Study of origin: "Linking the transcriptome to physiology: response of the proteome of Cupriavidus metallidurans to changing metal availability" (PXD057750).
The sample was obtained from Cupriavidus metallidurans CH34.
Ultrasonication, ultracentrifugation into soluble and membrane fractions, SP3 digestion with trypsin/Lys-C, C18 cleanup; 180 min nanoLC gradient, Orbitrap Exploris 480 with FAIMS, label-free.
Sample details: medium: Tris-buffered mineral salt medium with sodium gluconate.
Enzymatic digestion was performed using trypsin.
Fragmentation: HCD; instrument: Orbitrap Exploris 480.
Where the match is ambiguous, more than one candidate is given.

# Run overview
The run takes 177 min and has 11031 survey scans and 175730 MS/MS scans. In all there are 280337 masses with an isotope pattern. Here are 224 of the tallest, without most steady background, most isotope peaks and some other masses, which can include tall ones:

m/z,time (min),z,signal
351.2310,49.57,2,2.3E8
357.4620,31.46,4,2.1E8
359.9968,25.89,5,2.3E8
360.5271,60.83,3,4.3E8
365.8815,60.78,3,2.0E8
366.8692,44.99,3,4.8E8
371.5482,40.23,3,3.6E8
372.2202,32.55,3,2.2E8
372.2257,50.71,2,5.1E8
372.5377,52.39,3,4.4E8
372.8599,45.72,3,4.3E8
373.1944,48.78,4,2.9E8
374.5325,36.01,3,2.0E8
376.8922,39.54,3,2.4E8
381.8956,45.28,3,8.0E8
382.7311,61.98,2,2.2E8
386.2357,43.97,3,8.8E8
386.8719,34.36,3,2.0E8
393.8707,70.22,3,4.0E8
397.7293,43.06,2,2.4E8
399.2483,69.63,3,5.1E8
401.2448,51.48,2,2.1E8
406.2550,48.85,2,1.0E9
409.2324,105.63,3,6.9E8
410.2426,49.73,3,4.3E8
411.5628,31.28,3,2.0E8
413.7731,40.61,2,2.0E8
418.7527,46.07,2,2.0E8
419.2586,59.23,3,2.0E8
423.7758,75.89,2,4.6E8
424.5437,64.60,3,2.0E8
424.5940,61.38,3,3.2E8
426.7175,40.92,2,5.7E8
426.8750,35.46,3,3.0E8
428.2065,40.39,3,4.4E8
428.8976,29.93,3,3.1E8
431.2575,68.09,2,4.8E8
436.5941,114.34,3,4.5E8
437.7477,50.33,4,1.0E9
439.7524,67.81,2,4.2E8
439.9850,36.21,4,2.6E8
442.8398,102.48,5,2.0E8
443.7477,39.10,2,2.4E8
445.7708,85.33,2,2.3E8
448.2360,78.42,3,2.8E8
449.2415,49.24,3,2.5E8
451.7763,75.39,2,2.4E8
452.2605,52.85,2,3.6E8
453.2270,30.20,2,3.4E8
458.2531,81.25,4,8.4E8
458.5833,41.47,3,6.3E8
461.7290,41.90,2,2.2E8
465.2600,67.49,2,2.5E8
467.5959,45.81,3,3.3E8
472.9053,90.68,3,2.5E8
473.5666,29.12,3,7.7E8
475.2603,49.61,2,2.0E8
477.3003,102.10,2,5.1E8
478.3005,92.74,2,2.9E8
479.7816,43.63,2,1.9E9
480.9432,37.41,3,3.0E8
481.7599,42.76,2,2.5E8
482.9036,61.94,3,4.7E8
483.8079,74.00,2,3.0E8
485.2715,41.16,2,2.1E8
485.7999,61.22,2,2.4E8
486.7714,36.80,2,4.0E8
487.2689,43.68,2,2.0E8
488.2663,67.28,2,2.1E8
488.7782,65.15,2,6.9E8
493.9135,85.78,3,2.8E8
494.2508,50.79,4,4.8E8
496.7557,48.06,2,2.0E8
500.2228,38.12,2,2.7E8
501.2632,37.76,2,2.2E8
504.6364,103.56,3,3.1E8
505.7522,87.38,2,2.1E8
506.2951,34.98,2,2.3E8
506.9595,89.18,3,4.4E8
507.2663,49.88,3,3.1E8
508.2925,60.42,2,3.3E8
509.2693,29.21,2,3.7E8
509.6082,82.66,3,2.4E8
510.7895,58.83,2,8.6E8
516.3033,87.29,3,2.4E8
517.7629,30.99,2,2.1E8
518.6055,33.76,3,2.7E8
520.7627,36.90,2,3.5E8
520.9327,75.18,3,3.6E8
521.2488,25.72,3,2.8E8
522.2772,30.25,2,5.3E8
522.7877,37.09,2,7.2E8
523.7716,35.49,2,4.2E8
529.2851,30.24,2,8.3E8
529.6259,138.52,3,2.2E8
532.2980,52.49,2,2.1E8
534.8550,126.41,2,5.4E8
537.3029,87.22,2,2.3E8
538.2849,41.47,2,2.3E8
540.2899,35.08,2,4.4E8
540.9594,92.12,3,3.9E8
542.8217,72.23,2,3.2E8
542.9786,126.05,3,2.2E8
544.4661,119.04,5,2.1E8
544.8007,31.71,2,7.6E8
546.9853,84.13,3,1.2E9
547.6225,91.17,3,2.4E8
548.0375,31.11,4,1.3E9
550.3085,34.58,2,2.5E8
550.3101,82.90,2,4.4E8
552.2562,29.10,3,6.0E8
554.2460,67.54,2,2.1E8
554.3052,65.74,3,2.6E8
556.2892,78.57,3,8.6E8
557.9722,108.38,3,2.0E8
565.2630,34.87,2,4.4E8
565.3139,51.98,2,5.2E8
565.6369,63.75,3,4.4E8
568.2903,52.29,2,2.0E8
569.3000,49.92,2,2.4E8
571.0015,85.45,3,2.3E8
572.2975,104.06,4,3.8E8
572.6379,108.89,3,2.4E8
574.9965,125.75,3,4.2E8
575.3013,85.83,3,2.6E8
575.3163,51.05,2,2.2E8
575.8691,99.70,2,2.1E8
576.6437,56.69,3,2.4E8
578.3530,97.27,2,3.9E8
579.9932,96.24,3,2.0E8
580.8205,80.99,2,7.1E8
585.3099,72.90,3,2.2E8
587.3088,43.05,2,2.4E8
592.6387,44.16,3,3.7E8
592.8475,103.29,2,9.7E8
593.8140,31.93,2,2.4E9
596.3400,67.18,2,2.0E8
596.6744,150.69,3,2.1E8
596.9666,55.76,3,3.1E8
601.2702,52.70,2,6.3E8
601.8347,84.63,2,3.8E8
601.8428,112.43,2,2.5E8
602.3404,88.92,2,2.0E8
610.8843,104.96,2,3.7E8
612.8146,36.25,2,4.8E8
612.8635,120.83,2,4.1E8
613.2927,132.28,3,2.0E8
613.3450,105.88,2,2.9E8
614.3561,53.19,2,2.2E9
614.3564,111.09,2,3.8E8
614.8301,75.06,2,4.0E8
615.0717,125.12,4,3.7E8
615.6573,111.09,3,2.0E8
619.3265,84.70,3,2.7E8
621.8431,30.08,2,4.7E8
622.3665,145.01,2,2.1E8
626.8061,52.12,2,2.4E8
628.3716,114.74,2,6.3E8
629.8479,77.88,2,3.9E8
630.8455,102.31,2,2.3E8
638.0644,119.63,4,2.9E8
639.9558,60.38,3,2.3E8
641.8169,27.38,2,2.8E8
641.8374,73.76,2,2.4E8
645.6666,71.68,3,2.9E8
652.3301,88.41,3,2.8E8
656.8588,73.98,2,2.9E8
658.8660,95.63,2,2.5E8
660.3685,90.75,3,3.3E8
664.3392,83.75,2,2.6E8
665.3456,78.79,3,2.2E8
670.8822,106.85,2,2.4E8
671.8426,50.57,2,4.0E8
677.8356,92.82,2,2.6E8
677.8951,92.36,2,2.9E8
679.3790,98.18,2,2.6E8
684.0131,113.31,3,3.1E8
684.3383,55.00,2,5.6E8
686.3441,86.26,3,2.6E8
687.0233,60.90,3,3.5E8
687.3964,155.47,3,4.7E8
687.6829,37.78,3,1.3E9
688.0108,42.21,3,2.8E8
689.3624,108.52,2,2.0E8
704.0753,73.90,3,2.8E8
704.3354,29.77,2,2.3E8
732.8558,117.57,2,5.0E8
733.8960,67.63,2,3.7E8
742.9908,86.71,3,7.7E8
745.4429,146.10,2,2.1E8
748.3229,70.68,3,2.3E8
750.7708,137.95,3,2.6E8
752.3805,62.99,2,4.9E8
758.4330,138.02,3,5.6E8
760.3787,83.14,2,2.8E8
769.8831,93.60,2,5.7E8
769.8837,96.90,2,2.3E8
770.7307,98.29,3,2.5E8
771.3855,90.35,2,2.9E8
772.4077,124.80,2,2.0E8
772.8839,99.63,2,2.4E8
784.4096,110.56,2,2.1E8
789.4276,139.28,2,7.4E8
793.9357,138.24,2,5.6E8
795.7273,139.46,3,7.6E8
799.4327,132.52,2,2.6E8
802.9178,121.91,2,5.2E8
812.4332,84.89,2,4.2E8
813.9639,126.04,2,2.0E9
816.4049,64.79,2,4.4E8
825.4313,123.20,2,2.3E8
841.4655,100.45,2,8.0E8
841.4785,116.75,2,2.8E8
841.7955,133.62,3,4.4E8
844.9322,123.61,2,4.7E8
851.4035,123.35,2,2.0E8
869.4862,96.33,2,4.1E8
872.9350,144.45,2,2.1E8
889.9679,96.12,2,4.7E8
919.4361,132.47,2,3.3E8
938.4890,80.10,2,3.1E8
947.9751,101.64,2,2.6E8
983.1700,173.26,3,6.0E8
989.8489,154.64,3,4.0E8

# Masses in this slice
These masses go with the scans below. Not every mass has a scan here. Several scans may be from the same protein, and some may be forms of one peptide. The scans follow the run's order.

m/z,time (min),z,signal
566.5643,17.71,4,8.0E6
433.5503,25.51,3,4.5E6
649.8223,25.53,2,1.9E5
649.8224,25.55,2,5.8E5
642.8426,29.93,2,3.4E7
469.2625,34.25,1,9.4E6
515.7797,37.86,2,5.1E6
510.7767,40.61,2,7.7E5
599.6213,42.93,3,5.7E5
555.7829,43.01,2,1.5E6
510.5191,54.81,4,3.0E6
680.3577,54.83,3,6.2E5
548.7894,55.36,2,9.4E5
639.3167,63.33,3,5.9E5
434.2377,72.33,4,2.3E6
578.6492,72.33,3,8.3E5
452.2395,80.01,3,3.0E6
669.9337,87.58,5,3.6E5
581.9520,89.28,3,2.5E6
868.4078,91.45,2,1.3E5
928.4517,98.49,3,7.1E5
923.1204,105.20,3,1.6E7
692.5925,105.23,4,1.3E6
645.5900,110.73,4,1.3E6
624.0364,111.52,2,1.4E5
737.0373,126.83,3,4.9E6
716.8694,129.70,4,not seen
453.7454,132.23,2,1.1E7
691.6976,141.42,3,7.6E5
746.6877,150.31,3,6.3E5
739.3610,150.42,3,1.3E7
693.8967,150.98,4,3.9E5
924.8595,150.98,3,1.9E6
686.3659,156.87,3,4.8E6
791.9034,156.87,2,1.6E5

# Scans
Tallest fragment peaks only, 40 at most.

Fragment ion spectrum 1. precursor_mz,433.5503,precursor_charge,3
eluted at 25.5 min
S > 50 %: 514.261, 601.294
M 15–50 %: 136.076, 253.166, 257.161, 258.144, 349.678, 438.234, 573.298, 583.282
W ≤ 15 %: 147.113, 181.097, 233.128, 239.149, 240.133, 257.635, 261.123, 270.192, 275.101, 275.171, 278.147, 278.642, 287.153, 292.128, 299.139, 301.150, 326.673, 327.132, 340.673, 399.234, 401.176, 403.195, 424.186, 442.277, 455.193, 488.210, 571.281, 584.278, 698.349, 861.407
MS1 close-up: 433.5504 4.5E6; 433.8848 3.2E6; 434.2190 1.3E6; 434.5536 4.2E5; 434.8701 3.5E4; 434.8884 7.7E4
Assigned peaks: {"b5": 601.294, "b4": 514.261, "immonium Y": 136.076, "y3": 438.234, "y2-NH3": 258.144, "b5-H2O": 583.282, "b6²⁺": 349.678, "a5": 573.298, "y2-H2O": 257.161, "b2-NH3": 253.166, "int(PY)": 261.123, "y1": 147.113, "int(YQ)": 292.128, "int(PY-CO)": 233.128, "y2": 275.171, "b6": 698.349, "int(YY-CO)": 299.139, "int(RED)": 401.176, "int(PYY)": 424.186, "int(REDS)": 488.210, "b3": 399.234, "int(YY)": 327.132, "b2": 270.192, "b5²⁺": 301.150, "b4²⁺": 257.635, "int(YYQ)": 455.193, "b7": 861.407, "b6-H2O²⁺": 340.673}
ID: LREDSPYYQK, confident

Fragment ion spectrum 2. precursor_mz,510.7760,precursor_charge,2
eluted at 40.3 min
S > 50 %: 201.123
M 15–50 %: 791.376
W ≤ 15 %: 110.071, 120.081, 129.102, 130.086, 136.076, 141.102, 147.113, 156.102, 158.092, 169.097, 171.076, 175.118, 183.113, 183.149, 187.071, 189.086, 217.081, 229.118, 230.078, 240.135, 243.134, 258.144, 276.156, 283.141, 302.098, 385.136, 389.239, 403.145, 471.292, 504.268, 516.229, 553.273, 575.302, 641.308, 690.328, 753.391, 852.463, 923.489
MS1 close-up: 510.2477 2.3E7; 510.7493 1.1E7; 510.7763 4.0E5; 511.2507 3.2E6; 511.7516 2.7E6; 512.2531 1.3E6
Assigned peaks: {"b2": 169.097, "a2": 141.102, "y7": 753.391, "y8": 852.463, "y9": 923.489, "y1-NH3": 158.092, "y1": 175.118, "y5": 553.273, "immonium Y": 136.076}
ID: PAVSIYGSAR, confident

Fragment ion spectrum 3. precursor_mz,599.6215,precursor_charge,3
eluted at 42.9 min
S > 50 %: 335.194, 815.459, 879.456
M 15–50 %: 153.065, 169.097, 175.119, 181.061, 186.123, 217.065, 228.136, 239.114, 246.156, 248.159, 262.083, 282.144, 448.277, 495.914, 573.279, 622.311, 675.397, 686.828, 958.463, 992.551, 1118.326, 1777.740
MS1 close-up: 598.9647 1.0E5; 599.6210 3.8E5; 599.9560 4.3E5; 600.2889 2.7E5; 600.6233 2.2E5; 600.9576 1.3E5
Assigned peaks: -
ID: no reliable match

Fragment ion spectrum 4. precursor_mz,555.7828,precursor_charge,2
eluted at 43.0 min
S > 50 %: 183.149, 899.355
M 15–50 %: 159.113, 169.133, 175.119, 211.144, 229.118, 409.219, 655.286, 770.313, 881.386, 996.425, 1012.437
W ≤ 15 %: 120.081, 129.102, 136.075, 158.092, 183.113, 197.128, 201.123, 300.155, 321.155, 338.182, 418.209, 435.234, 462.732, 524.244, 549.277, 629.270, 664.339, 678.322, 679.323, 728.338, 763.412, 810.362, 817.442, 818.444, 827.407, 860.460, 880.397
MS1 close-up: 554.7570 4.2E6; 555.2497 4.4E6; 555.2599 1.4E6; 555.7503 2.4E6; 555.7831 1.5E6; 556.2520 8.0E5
Assigned peaks: {"y1": 175.119, "a2": 159.113, "y6": 728.338, "y6-CH4SO": 664.339, "y8-CH4SO": 860.460, "y8²⁺": 462.732, "immonium Y": 136.075, "y5": 629.270, "y1-NH3": 158.092, "y7": 827.407, "y7-CH4SO": 763.412}
ID: SVPVVM(ox)YGSR, fairly confident
Likely interfering peptide: LDAMENPYR (2+), giving b2 229.118, b3 300.155, y2 338.182, y3 435.234, y4 549.277, y5 678.322, y7 880.397

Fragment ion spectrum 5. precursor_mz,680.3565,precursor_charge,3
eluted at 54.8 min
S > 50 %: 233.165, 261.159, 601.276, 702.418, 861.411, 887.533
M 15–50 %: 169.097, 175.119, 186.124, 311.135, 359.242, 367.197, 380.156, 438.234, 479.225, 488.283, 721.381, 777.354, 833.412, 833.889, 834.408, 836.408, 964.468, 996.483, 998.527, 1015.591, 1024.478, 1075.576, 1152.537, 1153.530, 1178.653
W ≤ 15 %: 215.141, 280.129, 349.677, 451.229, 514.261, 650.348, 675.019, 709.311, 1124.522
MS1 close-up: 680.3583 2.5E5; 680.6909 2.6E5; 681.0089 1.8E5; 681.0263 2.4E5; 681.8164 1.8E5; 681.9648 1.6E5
Compared with scan 1, the neutral mass is about 740.42 Da heavier. Recurring here: that scan's b4, b6²⁺ and b7. Shifted by that mass: scan 1's y1 to 887.533 (y7 here), y2 to 1015.591 (y8 here), y3 to 1178.653 (y9 here).
Assigned peaks: {"y6": 702.418, "b7": 861.411, "y7": 887.533, "y1": 175.119, "y8": 1015.591, "b8": 1024.478, "a7": 833.412, "a8": 996.483, "y9": 1178.653, "y3": 359.242, "b9": 1152.537, "y4": 488.283, "b6²⁺": 349.677, "b4": 514.261}
ID: LREDSPYYQK(cam)TIEIAR, fairly confident

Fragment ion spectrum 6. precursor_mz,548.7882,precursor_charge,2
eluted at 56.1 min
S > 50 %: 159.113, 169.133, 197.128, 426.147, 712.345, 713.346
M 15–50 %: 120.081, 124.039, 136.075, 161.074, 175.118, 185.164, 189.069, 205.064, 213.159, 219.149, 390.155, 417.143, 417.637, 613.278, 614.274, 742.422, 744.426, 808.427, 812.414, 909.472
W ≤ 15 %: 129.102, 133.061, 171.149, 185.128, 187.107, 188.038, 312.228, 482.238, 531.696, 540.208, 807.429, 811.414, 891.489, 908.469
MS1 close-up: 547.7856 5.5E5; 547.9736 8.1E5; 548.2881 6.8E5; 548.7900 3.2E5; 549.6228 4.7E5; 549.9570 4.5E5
Assigned peaks: {"y6+i": 713.346, "a2": 159.113, "y6": 712.345, "y8+i": 909.472, "y7+i": 812.414, "immonium Y": 136.075, "y5": 613.278, "y1": 175.118, "y7": 811.414, "y4": 482.238, "y8": 908.469, "b2": 187.107}
ID: SVPVVMYGSR at M+2, confident

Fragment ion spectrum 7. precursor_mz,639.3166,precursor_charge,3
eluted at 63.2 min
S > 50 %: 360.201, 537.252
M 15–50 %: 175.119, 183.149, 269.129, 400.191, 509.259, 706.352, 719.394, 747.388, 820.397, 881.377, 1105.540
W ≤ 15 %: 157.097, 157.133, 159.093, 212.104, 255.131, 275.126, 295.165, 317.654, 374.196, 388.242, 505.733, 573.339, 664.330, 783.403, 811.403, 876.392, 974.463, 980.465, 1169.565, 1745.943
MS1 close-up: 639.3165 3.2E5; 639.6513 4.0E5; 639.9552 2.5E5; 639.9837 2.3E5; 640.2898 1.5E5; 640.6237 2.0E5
Assigned peaks: {"b5": 537.252, "b5²⁺": 269.129, "a7": 719.394, "b7": 747.388, "b4": 400.191, "a5": 509.259, "b14²⁺": 811.403, "b7²⁺": 374.196, "y9": 1169.565, "b12²⁺": 664.330, "b6²⁺": 317.654, "y2": 295.165}
ID: RGGEHPIPPKEEM(ox)FYL, fairly confident

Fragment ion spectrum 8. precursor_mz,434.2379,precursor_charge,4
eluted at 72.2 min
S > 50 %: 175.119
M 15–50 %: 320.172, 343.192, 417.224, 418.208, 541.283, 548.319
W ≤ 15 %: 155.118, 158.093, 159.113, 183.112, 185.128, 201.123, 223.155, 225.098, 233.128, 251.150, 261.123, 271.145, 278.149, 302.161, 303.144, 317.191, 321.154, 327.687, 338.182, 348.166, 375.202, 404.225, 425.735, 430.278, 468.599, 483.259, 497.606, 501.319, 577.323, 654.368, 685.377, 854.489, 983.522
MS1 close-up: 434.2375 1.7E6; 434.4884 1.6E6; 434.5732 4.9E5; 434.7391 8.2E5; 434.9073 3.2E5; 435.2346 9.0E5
Assigned peaks: {"y1": 175.119, "y4": 541.283, "int(SHL-H2O)": 320.172, "int(HL-CO)": 223.155, "int(SH)": 225.098, "int(HL)": 251.150, "y5": 654.368, "y4²⁺": 271.145, "y3": 404.225, "int(SHL)": 338.182, "y8": 983.522, "y7": 854.489, "y1-NH3": 158.093, "y10²⁺": 577.323, "y13³⁺": 497.606, "y5²⁺": 327.687, "int(SL-H2O)": 183.112, "y12³⁺": 468.599, "int(LA)": 185.128, "int(SL)": 201.123, "y8-H2O²⁺": 483.259}
ID: GSVSHLAVESLLHQTR, confident

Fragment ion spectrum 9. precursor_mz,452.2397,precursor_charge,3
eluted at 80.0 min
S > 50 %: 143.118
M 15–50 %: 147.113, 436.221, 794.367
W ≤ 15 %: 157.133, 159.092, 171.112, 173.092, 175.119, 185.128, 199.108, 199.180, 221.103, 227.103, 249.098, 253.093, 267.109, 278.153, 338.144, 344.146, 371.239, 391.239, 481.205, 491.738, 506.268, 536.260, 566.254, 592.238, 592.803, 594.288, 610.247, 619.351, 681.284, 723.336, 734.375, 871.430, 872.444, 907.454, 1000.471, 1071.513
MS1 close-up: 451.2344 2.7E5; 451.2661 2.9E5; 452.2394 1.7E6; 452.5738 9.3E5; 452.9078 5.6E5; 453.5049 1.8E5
Assigned peaks: {"a2": 143.118, "y1": 147.113, "y7²⁺": 436.221, "y6": 734.375, "b2": 171.112, "y9²⁺": 536.260, "y2": 278.153, "int(IA-CO)": 157.133, "y7": 871.430, "int(IA)": 185.128, "int(HDLD)": 481.205, "y3": 391.239, "int(HD)": 253.093, "int(DLD)": 344.146, "int(EH-H2O)": 249.098, "y5": 619.351, "int(EH)": 267.109, "y8-H2O²⁺": 491.738, "int(AEH)": 338.144, "y8": 1000.471, "y4": 506.268, "y9": 1071.513, "y10²⁺": 592.803}
ID: GLIAEHDLDLMK, confident

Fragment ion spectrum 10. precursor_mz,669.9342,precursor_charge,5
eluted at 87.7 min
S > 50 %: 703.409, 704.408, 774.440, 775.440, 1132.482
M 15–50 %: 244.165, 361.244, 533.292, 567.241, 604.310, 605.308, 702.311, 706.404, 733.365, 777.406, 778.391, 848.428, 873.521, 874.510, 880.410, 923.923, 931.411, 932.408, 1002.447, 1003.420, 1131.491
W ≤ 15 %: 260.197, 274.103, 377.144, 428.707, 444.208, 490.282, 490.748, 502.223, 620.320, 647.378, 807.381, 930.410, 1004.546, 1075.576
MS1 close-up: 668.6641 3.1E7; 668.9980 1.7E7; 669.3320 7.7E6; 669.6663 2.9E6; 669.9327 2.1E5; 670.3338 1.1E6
Assigned peaks: {"y6": 733.365, "y5": 605.308, "b13²⁺": 604.310, "y12-NH3²⁺": 702.311, "b12-H2O": 1075.576, "y4": 490.282, "b9-NH3": 807.381, "b11²⁺": 490.748}
ID: GAHAGK(cam)SASVGLNIELPHEQQGNPYQDIAMR, doubtful; else GAH(cam)AGKSASVGLNIELPHEQQGNPYQDIAMR, doubtful
Same sequence; the site is what is uncertain.

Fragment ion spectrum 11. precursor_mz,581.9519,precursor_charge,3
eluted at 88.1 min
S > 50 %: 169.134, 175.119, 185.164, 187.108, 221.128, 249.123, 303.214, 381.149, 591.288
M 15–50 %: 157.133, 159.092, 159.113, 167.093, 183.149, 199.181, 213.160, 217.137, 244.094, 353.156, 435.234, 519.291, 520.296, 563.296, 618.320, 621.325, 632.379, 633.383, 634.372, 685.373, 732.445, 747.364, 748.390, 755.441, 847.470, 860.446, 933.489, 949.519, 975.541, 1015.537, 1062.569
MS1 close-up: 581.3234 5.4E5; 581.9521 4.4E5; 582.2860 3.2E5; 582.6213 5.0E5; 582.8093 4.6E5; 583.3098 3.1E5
Assigned peaks: {"b6": 591.288, "b4": 381.149, "b3": 244.094, "a4": 353.156, "a6": 563.296}
ID: GGEHPIPPKEEMFYL, tentative

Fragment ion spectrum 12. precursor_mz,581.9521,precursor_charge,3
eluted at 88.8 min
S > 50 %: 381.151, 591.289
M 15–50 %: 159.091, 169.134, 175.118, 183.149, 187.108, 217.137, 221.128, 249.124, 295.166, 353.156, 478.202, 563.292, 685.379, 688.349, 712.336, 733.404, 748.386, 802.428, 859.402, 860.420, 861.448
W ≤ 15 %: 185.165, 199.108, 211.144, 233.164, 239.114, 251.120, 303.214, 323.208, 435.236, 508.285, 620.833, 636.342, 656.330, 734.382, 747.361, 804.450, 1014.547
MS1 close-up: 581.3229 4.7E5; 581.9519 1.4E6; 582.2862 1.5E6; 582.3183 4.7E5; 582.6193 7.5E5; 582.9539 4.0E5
Assigned peaks: {"b6": 591.289, "b4": 381.151, "a4": 353.156, "a6": 563.292, "y2": 295.166, "b7": 688.349, "b5": 478.202, "int(PPKEEM)": 712.336, "int(PPK)": 323.208}
ID: GGEHPIPPKEEMFYL, fairly confident

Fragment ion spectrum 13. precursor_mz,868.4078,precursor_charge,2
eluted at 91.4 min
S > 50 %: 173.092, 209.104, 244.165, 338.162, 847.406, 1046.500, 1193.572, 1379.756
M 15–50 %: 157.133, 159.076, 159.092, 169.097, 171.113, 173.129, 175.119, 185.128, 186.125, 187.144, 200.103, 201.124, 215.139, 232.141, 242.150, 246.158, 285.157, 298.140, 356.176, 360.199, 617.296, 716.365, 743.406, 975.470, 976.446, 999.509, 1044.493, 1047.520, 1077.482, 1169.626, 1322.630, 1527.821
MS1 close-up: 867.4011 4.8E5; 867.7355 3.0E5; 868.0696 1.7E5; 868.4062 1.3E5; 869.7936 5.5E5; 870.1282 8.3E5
Assigned peaks: {"y11": 1193.572, "y10": 1046.500, "y8": 847.406, "y6": 617.296, "int(PAE)": 298.140, "y9": 975.470, "y1": 175.119, "int(VAA)": 242.150, "y3": 360.199, "y7": 716.365, "b2": 159.076, "y2": 246.158, "y12": 1322.630}
ID: SASPAEFAQMVAADNAR, confident

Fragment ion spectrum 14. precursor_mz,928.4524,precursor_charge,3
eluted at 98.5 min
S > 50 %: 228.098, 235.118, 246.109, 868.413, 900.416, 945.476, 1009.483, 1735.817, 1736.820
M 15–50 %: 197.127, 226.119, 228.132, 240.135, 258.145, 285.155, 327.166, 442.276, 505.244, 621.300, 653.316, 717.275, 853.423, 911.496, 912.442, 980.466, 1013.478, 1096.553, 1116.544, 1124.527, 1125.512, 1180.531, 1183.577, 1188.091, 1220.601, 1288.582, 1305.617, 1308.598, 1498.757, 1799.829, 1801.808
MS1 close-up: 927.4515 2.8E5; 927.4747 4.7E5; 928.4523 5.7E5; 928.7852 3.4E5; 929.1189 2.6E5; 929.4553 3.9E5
Assigned peaks: {"b3-H2O": 228.098, "y8-CH4SO": 945.476, "y15²⁺": 900.416, "y15-CH4SO²⁺": 868.413, "y8": 1009.483, "y15-CH4SO+i": 1736.820, "y15-CH4SO": 1735.817, "b3": 246.109, "y15": 1799.829, "int(ASV-H2O)": 240.135, "y10": 1180.531, "y4-CH4SO": 442.276, "y10-CH4SO": 1116.544, "b4-H2O": 327.166, "int(GLN)": 285.155, "y5": 621.300, "y11": 1308.598, "y7": 912.442, "int(ASV)": 258.145, "y8²⁺": 505.244}
ID: SASVGLNIELPHEQQGNPYQDIAM(ox)R, fairly confident

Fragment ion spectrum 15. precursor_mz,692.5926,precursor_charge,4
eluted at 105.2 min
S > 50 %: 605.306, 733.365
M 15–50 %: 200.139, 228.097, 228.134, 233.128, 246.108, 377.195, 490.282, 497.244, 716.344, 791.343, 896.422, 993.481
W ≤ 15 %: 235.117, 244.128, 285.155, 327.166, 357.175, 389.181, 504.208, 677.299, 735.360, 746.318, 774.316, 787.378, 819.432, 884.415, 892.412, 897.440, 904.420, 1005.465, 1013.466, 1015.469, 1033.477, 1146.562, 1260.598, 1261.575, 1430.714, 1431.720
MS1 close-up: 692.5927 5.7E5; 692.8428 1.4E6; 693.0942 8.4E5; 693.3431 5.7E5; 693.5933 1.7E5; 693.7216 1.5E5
Against scan 14, the neutral mass is about 15.99 Da lighter. Recurring here: scan 14's b3. Shifted by that mass, divided by the ion's charge: that scan's y5 to 605.306, y8 to 993.481, y8²⁺ to 497.244, y15²⁺ to 892.412.
Assigned peaks: {"y6": 733.365, "y5": 605.306, "y8": 993.481, "y4": 490.282, "b3-H2O": 228.097, "b3": 246.108, "y8²⁺": 497.244, "y3": 377.195, "y7": 896.422, "int(LN-CO)": 200.139, "y6-NH3": 716.344, "int(LN)": 228.134, "int(GLN)": 285.155, "b4-H2O": 327.166, "y15²⁺": 892.412, "int(PH)": 235.117, "int(PYQD)": 504.208, "int(SVG)": 244.128, "int(NIE)": 357.175, "int(PHEQQG)": 677.299, "int(PYQ)": 389.181, "y17²⁺": 1013.466}
ID: SASVGLNIELPHEQQGNPYQDIAMR, fairly confident

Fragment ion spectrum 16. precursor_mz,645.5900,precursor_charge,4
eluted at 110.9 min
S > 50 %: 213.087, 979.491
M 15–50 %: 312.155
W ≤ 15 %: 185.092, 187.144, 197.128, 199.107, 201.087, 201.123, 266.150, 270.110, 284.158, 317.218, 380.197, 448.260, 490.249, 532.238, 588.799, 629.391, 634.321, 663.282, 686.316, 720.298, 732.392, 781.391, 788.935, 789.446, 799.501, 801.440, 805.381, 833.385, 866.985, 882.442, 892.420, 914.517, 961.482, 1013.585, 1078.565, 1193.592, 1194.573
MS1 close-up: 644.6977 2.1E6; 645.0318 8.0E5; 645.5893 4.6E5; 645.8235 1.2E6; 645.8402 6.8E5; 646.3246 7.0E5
Assigned peaks: {"y7": 914.517, "y15²⁺": 866.985, "y8": 1013.585, "b2": 201.087, "y12²⁺": 732.392, "y13²⁺": 788.935, "y6": 801.440}
ID: AEPDGYTLGVLANQHVINVHLYR, fairly confident

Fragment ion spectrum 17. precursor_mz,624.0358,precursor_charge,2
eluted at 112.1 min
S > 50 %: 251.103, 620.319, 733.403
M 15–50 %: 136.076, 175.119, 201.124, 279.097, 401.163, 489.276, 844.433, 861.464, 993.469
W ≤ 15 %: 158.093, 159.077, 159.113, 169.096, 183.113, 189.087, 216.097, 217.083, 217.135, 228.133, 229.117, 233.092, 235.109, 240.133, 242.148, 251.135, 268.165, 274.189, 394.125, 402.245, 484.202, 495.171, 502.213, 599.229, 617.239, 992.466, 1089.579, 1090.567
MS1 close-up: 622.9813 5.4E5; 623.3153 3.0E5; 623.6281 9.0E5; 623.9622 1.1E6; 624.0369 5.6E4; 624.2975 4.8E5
Assigned peaks: -
ID: no peptide assigned

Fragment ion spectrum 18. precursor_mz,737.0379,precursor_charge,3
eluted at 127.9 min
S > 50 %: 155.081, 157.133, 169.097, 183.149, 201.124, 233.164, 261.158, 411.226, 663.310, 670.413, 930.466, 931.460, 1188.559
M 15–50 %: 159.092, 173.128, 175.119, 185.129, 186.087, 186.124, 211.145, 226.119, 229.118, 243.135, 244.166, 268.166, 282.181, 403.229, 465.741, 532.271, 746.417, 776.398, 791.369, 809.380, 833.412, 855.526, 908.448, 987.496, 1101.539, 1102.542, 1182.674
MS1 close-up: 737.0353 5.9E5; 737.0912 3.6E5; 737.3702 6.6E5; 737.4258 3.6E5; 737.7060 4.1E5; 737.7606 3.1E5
Assigned peaks: {"y6": 663.310, "y13": 1188.559, "a2": 233.164, "y20²⁺": 931.460, "y9": 930.466, "b2": 261.158, "int(IS)": 201.124, "int(GP)": 155.081, "int(IS-CO)": 173.128, "y12+i": 1102.542, "y12": 1101.539, "y5": 532.271, "y9²⁺": 465.741, "b8-H2O": 791.369, "b8": 809.380, "b9": 908.448, "int(PGI)": 268.166, "y8": 833.412, "y7": 776.398, "y10": 987.496, "int(AN)": 186.087, "y4": 403.229}
ID: LFSDAGFAVISGGGPGIMEAANK, confident

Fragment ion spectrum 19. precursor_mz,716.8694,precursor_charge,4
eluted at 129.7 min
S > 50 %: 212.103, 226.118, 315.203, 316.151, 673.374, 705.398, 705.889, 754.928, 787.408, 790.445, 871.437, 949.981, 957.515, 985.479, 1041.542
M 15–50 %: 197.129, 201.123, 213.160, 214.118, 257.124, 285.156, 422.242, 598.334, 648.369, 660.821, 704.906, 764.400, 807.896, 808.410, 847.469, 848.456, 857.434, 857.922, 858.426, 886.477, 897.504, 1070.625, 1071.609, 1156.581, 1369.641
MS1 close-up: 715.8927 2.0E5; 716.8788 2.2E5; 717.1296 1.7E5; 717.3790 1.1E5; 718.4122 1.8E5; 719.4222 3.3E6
Assigned peaks: {"y19²⁺": 985.479, "y10": 1041.542, "y8": 871.437, "y18²⁺": 949.981, "int(LSD)": 316.151, "int(AGP)": 226.118, "y15²⁺": 807.896, "int(GQV)": 285.156, "int(AGQ)": 257.124, "y5³⁺": 214.118, "y16²⁺": 857.434, "y13-NH3": 1369.641, "y11": 1156.581, "b9-H2O": 764.400}
ID: GAGPALSDLIAGQVDLMVDGLGSSSQHIR, tentative

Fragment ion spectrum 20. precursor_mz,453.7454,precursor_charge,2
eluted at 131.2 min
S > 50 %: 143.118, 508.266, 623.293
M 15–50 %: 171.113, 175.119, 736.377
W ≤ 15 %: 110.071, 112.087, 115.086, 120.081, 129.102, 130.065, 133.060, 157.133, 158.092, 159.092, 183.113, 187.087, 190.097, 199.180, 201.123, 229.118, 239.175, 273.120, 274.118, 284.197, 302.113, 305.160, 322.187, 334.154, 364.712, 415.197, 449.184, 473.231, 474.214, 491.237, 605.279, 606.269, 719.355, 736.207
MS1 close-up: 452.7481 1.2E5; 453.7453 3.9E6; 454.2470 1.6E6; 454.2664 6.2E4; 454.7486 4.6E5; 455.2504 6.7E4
Assigned peaks: {"a2": 143.118, "y3": 508.266, "y4": 623.293, "y5": 736.377, "b2": 171.113, "y1": 175.119, "immonium W": 159.092, "y2-NH3": 305.160, "immonium F": 120.081, "y2": 322.187, "int(LD-CO)": 201.123, "int(DW)": 302.113, "int(LD)": 229.118, "y1-NH3": 158.092, "y4-NH3": 606.269, "y3-NH3": 491.237, "int(LDW)": 415.197, "int(DW-CO)": 274.118, "y5-NH3": 719.355, "immonium R-NH3": 112.087, "int(WF)": 334.154, "b3": 284.197, "y4-H2O": 605.279, "int(DWF)": 449.184}
ID: GLLDWFR, confident

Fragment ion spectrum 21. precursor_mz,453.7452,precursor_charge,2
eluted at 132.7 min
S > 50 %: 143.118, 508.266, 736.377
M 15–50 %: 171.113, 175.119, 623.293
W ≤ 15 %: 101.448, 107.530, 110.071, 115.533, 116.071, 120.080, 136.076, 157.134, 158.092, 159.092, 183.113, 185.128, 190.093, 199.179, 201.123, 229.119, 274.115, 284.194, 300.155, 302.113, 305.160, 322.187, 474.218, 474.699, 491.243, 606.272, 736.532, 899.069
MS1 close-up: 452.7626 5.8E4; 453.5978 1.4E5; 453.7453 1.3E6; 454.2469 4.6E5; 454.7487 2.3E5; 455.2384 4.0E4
The same precursor as scan 20, but 2 min later. Shared peaks include that scan's b2, b3, y1, y2, y3, y4 and y5.
Assigned peaks: {"a2": 143.118, "y3": 508.266, "y5": 736.377, "y4": 623.293, "y1": 175.119, "b2": 171.113, "immonium W": 159.092, "immonium F": 120.080, "y2-NH3": 305.160, "y2": 322.187, "int(DW)": 302.113, "int(LD-CO)": 201.123, "int(LD)": 229.119, "y1-NH3": 158.092, "y4-NH3": 606.272, "y3-NH3": 491.243, "b3": 284.194}
ID: GLLDWFR, confident

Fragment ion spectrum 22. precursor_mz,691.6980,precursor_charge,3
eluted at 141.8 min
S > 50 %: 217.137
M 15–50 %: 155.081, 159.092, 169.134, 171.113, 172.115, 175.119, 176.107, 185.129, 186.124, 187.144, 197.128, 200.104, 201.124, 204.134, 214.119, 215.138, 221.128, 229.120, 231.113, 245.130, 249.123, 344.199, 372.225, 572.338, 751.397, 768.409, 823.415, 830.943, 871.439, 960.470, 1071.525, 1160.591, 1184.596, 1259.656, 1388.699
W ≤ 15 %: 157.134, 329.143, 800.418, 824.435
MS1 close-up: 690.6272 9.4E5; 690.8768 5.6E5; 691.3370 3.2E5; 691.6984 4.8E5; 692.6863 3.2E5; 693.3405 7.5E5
Assigned peaks: {"b3-H2O": 344.199, "b2-H2O": 231.113, "b5": 572.338, "y10": 1184.596, "y9": 1071.525, "y7": 871.439, "a2": 221.128, "b2": 249.123}
ID: FTLLPM(ox)GLIAEHDLDLMK, fairly confident

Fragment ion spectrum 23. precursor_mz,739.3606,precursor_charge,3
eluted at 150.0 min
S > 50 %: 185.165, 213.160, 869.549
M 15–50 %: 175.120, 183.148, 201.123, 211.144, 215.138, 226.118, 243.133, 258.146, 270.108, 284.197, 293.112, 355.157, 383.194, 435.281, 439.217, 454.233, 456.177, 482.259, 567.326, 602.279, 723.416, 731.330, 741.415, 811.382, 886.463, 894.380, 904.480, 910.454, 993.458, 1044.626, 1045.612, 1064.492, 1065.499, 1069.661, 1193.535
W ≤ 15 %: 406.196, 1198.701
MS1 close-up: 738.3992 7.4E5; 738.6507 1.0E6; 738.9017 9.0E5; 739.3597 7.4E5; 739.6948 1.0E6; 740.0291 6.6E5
Assigned peaks: {"a2": 185.165, "b2": 213.160, "y6": 894.380, "b7": 811.382, "y4": 602.279, "y3": 439.217, "y8+i": 1065.499, "int(YEY)": 456.177, "b8": 910.454, "y8": 1064.492, "y7": 993.458, "y5": 731.330, "y9": 1193.535, "int(PQEV)": 454.233, "y2-H2O": 258.146}
ID: IVDEPQEVLEAVYEYYEK, confident

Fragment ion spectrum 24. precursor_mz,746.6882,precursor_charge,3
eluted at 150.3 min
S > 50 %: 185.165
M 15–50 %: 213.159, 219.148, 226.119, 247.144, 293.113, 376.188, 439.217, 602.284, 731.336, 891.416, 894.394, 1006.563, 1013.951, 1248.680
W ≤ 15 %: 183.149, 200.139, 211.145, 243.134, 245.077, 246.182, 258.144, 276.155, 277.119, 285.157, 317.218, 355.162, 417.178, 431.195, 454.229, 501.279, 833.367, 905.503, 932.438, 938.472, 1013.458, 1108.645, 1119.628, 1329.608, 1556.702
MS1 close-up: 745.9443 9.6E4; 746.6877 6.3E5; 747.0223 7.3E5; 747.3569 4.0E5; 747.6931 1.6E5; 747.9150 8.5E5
Relative to scan 23, this peptide measures about 21.98 Da heavier. Shared peaks include that scan's b2, y3, y4, y5 and y6. Shifted by that mass: scan 23's b7 to 833.367, b8 to 932.438.
Assigned peaks: {"a2": 185.165, "b2": 213.159, "y14²⁺": 891.416, "y3": 439.217, "y6": 894.394, "int(PQ)": 226.119, "int(YE)": 293.113, "y4": 602.284, "y5": 731.336, "y12": 1556.702, "y2": 276.155, "y2-H2O": 258.144, "int(DE)": 245.077, "int(LE)": 243.134, "b8": 932.438, "b7": 833.367, "y16²⁺": 1013.458, "int(EPQ)": 355.162}
ID: IVDEPQEVLEAVYEYYEK with a sodium ion in place of a proton (+21.982 Da) (unlocalised), fairly confident

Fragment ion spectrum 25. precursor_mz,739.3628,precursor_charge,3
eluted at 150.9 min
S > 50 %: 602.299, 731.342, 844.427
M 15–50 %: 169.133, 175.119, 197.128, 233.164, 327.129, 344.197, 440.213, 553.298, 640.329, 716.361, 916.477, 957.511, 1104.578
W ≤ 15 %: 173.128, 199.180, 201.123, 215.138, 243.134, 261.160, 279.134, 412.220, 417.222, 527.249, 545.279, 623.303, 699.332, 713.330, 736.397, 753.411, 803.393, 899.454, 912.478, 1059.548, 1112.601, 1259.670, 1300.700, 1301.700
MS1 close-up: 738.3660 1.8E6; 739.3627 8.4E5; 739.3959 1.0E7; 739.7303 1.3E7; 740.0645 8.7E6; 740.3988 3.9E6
Assigned peaks: -
ID: IVDEPQEVLEAVYEYYEK, tentative
Likely interfering peptide: LSPDNLIYPVFILEGQNQR (3+), giving y1 175.119, b2 201.123, y3 417.222, b5 527.249, y4 545.279, y5 602.299, b6 640.329, y6 731.342, b7 753.411, y7 844.427, b8 916.477, y8 957.511, y9 1104.578, b10 1112.601, b11 1259.670, y11 1300.700

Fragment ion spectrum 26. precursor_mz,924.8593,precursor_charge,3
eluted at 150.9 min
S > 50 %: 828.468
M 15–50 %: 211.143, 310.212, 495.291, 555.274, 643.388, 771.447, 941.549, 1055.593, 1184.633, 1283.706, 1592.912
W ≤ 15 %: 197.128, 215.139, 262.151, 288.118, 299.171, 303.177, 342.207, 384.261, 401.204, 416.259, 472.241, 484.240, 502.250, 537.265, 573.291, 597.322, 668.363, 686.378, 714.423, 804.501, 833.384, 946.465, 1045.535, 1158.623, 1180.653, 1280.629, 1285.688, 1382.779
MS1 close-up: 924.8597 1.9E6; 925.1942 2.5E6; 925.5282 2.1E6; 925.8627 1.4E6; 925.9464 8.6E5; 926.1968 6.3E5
Assigned peaks: {"y10": 828.468, "y14": 1283.706, "y13": 1184.633, "y12": 1055.593, "y17": 1592.912, "int(PVLGQ)": 495.291, "int(PL)": 211.143, "int(PVL)": 310.212, "y9": 771.447, "y7": 643.388, "y11": 941.549, "b5-H2O": 484.240, "b7-H2O": 668.363, "y3": 303.177, "b2-H2O": 197.128, "int(SAE)": 288.118, "b2": 215.139, "y15": 1382.779, "b6-H2O": 597.322, "int(ISAE)": 401.204, "b7": 686.378, "y4": 416.259, "y8": 714.423, "b5": 502.250, "b12": 1180.653, "int(LGQ)": 299.171}
ID: TISAELAPVLGQPLVVENIGGAGGIIGAR, confident

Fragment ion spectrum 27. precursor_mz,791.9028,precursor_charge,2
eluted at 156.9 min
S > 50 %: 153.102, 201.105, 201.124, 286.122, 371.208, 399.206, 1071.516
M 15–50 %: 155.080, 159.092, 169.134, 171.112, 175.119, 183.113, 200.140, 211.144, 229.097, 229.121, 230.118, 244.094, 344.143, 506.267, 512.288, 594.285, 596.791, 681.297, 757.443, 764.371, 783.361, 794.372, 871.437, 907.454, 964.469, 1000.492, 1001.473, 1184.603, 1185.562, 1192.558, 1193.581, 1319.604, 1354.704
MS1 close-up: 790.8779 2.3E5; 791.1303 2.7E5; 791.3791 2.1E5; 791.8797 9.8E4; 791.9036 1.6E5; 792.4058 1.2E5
Relative to scan 9, the neutral mass is about 228.09 Da heavier. Recurring here: that scan's y4, y7, y8 and y9. Shifted by that mass: scan 9's b2 to 399.206 (b4 here).
Assigned peaks: {"b3": 286.122, "a2": 201.105, "int(DL-CO)": 201.124, "a4": 371.208, "b4": 399.206, "y9": 1071.516, "y10": 1184.603, "b9": 964.469, "y7": 871.437, "int(GL)": 171.112, "y12": 1354.704, "b11": 1192.558, "int(DLD)": 344.143, "y8": 1000.492, "b5": 512.288, "b2": 229.097, "int(DL)": 229.121, "y4": 506.267, "b11²⁺": 596.791}
ID: PMGLIAEHDLDLMK, confident

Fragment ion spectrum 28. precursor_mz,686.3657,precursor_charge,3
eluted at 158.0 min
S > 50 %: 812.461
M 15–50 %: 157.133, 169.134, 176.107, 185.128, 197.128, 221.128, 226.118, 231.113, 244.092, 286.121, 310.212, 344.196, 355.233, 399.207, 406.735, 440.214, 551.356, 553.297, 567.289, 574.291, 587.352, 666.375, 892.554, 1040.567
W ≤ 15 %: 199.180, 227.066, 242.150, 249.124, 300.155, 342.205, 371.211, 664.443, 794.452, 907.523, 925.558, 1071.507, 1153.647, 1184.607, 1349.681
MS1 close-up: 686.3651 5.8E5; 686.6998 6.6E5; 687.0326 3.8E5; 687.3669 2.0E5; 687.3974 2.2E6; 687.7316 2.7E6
Compared with scan 22, the neutral mass is about 16.00 Da lighter. Recurring here: scan 22's b2, y9 and y10.
Assigned peaks: {"b2-H2O": 231.113, "b3-H2O": 344.196, "a2": 221.128, "b2": 249.124, "y10": 1184.607, "y9": 1071.507}
ID: FTLLPMGLIAEHDLDLMK, tentative

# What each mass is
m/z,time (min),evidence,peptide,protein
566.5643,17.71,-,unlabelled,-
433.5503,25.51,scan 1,LREDSPYYQK,Cytokinin riboside 5'-monophosphate phosphoribohydrolase (Q1LK24)
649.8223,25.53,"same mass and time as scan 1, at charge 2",LREDSPYYQK,Cytokinin riboside 5'-monophosphate phosphoribohydrolase (Q1LK24)
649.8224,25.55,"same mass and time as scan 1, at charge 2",LREDSPYYQK,Cytokinin riboside 5'-monophosphate phosphoribohydrolase (Q1LK24)
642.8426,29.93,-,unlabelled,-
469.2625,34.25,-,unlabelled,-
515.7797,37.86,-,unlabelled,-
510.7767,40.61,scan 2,PAVSIYGSAR,Cytokinin riboside 5'-monophosphate phosphoribohydrolase (Q1LK24)
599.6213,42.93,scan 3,unlabelled,-
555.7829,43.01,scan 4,SVPVVM(ox)YGSR,Cytokinin riboside 5'-monophosphate phosphoribohydrolase (Q1LK24)
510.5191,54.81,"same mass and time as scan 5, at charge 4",LREDSPYYQK(cam)TIEIAR,Cytokinin riboside 5'-monophosphate phosphoribohydrolase (Q1LK24)
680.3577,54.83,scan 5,LREDSPYYQK(cam)TIEIAR,Cytokinin riboside 5'-monophosphate phosphoribohydrolase (Q1LK24)
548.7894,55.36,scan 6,SVPVVMYGSR at M+2,Cytokinin riboside 5'-monophosphate phosphoribohydrolase (Q1LK24)
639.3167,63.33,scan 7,RGGEHPIPPKEEM(ox)FYL,Cytokinin riboside 5'-monophosphate phosphoribohydrolase (Q1LK24)
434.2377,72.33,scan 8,GSVSHLAVESLLHQTR,bugT
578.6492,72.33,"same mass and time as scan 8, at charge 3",GSVSHLAVESLLHQTR,bugT
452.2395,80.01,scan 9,GLIAEHDLDLMK,Cytokinin riboside 5'-monophosphate phosphoribohydrolase (Q1LK24)
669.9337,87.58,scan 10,GAHAGK(cam)SASVGLNIELPHEQQGNPYQDIAMR (only a guess),"Cytokinin riboside 5'-monophosphate phosphoribohydrolase (Q1LK24), if the peptide is right"
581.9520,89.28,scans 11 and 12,GGEHPIPPKEEMFYL,Cytokinin riboside 5'-monophosphate phosphoribohydrolase (Q1LK24)
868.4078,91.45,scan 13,SASPAEFAQMVAADNAR,bugT
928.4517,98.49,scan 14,SASVGLNIELPHEQQGNPYQDIAM(ox)R,Cytokinin riboside 5'-monophosphate phosphoribohydrolase (Q1LK24)
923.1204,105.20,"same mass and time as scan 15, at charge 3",SASVGLNIELPHEQQGNPYQDIAMR,Cytokinin riboside 5'-monophosphate phosphoribohydrolase (Q1LK24)
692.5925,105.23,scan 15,SASVGLNIELPHEQQGNPYQDIAMR,Cytokinin riboside 5'-monophosphate phosphoribohydrolase (Q1LK24)
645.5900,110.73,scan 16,AEPDGYTLGVLANQHVINVHLYR,bugT
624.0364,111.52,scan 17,unlabelled,-
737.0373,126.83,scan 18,LFSDAGFAVISGGGPGIMEAANK,Cytokinin riboside 5'-monophosphate phosphoribohydrolase (Q1LK24)
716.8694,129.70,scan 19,GAGPALSDLIAGQVDLMVDGLGSSSQHIR (only a guess),-
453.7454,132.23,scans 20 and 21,GLLDWFR,Cytokinin riboside 5'-monophosphate phosphoribohydrolase (Q1LK24)
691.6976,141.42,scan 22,FTLLPM(ox)GLIAEHDLDLMK,Cytokinin riboside 5'-monophosphate phosphoribohydrolase (Q1LK24)
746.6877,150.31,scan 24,IVDEPQEVLEAVYEYYEK with a sodium ion in place of a proton (+21.982 Da); the site is not settled,Cytokinin riboside 5'-monophosphate phosphoribohydrolase (Q1LK24)
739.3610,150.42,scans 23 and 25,IVDEPQEVLEAVYEYYEK,Cytokinin riboside 5'-monophosphate phosphoribohydrolase (Q1LK24)
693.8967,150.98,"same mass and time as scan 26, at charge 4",TISAELAPVLGQPLVVENIGGAGGIIGAR,bugT
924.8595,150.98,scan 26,TISAELAPVLGQPLVVENIGGAGGIIGAR,bugT
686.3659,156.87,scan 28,FTLLPMGLIAEHDLDLMK (uncertain),"Cytokinin riboside 5'-monophosphate phosphoribohydrolase (Q1LK24), if the peptide is right"
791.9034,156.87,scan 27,PMGLIAEHDLDLMK,Cytokinin riboside 5'-monophosphate phosphoribohydrolase (Q1LK24)

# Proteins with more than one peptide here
- Scans 1, 2, 4, 5, 6, 7, 9, 12, 14, 15, 18, 20, 21, 22, 23, 24 and 27: 13 peptides of Cytokinin riboside 5'-monophosphate phosphoribohydrolase (Rmet_2625, Q1LK24). These scans cover residues 44-92, 99-123, 168-177 and 181-239 of its 239 residues. Scans 10, 11, 25 and 28 may belong here too.
- Scans 8, 13, 16 and 26: 4 peptides of Extra-cytoplasmic solute receptor (bugT, Q1LCY5). These scans cover residues 56-84, 89-111, 167-182 and 301-317 of its 332 residues.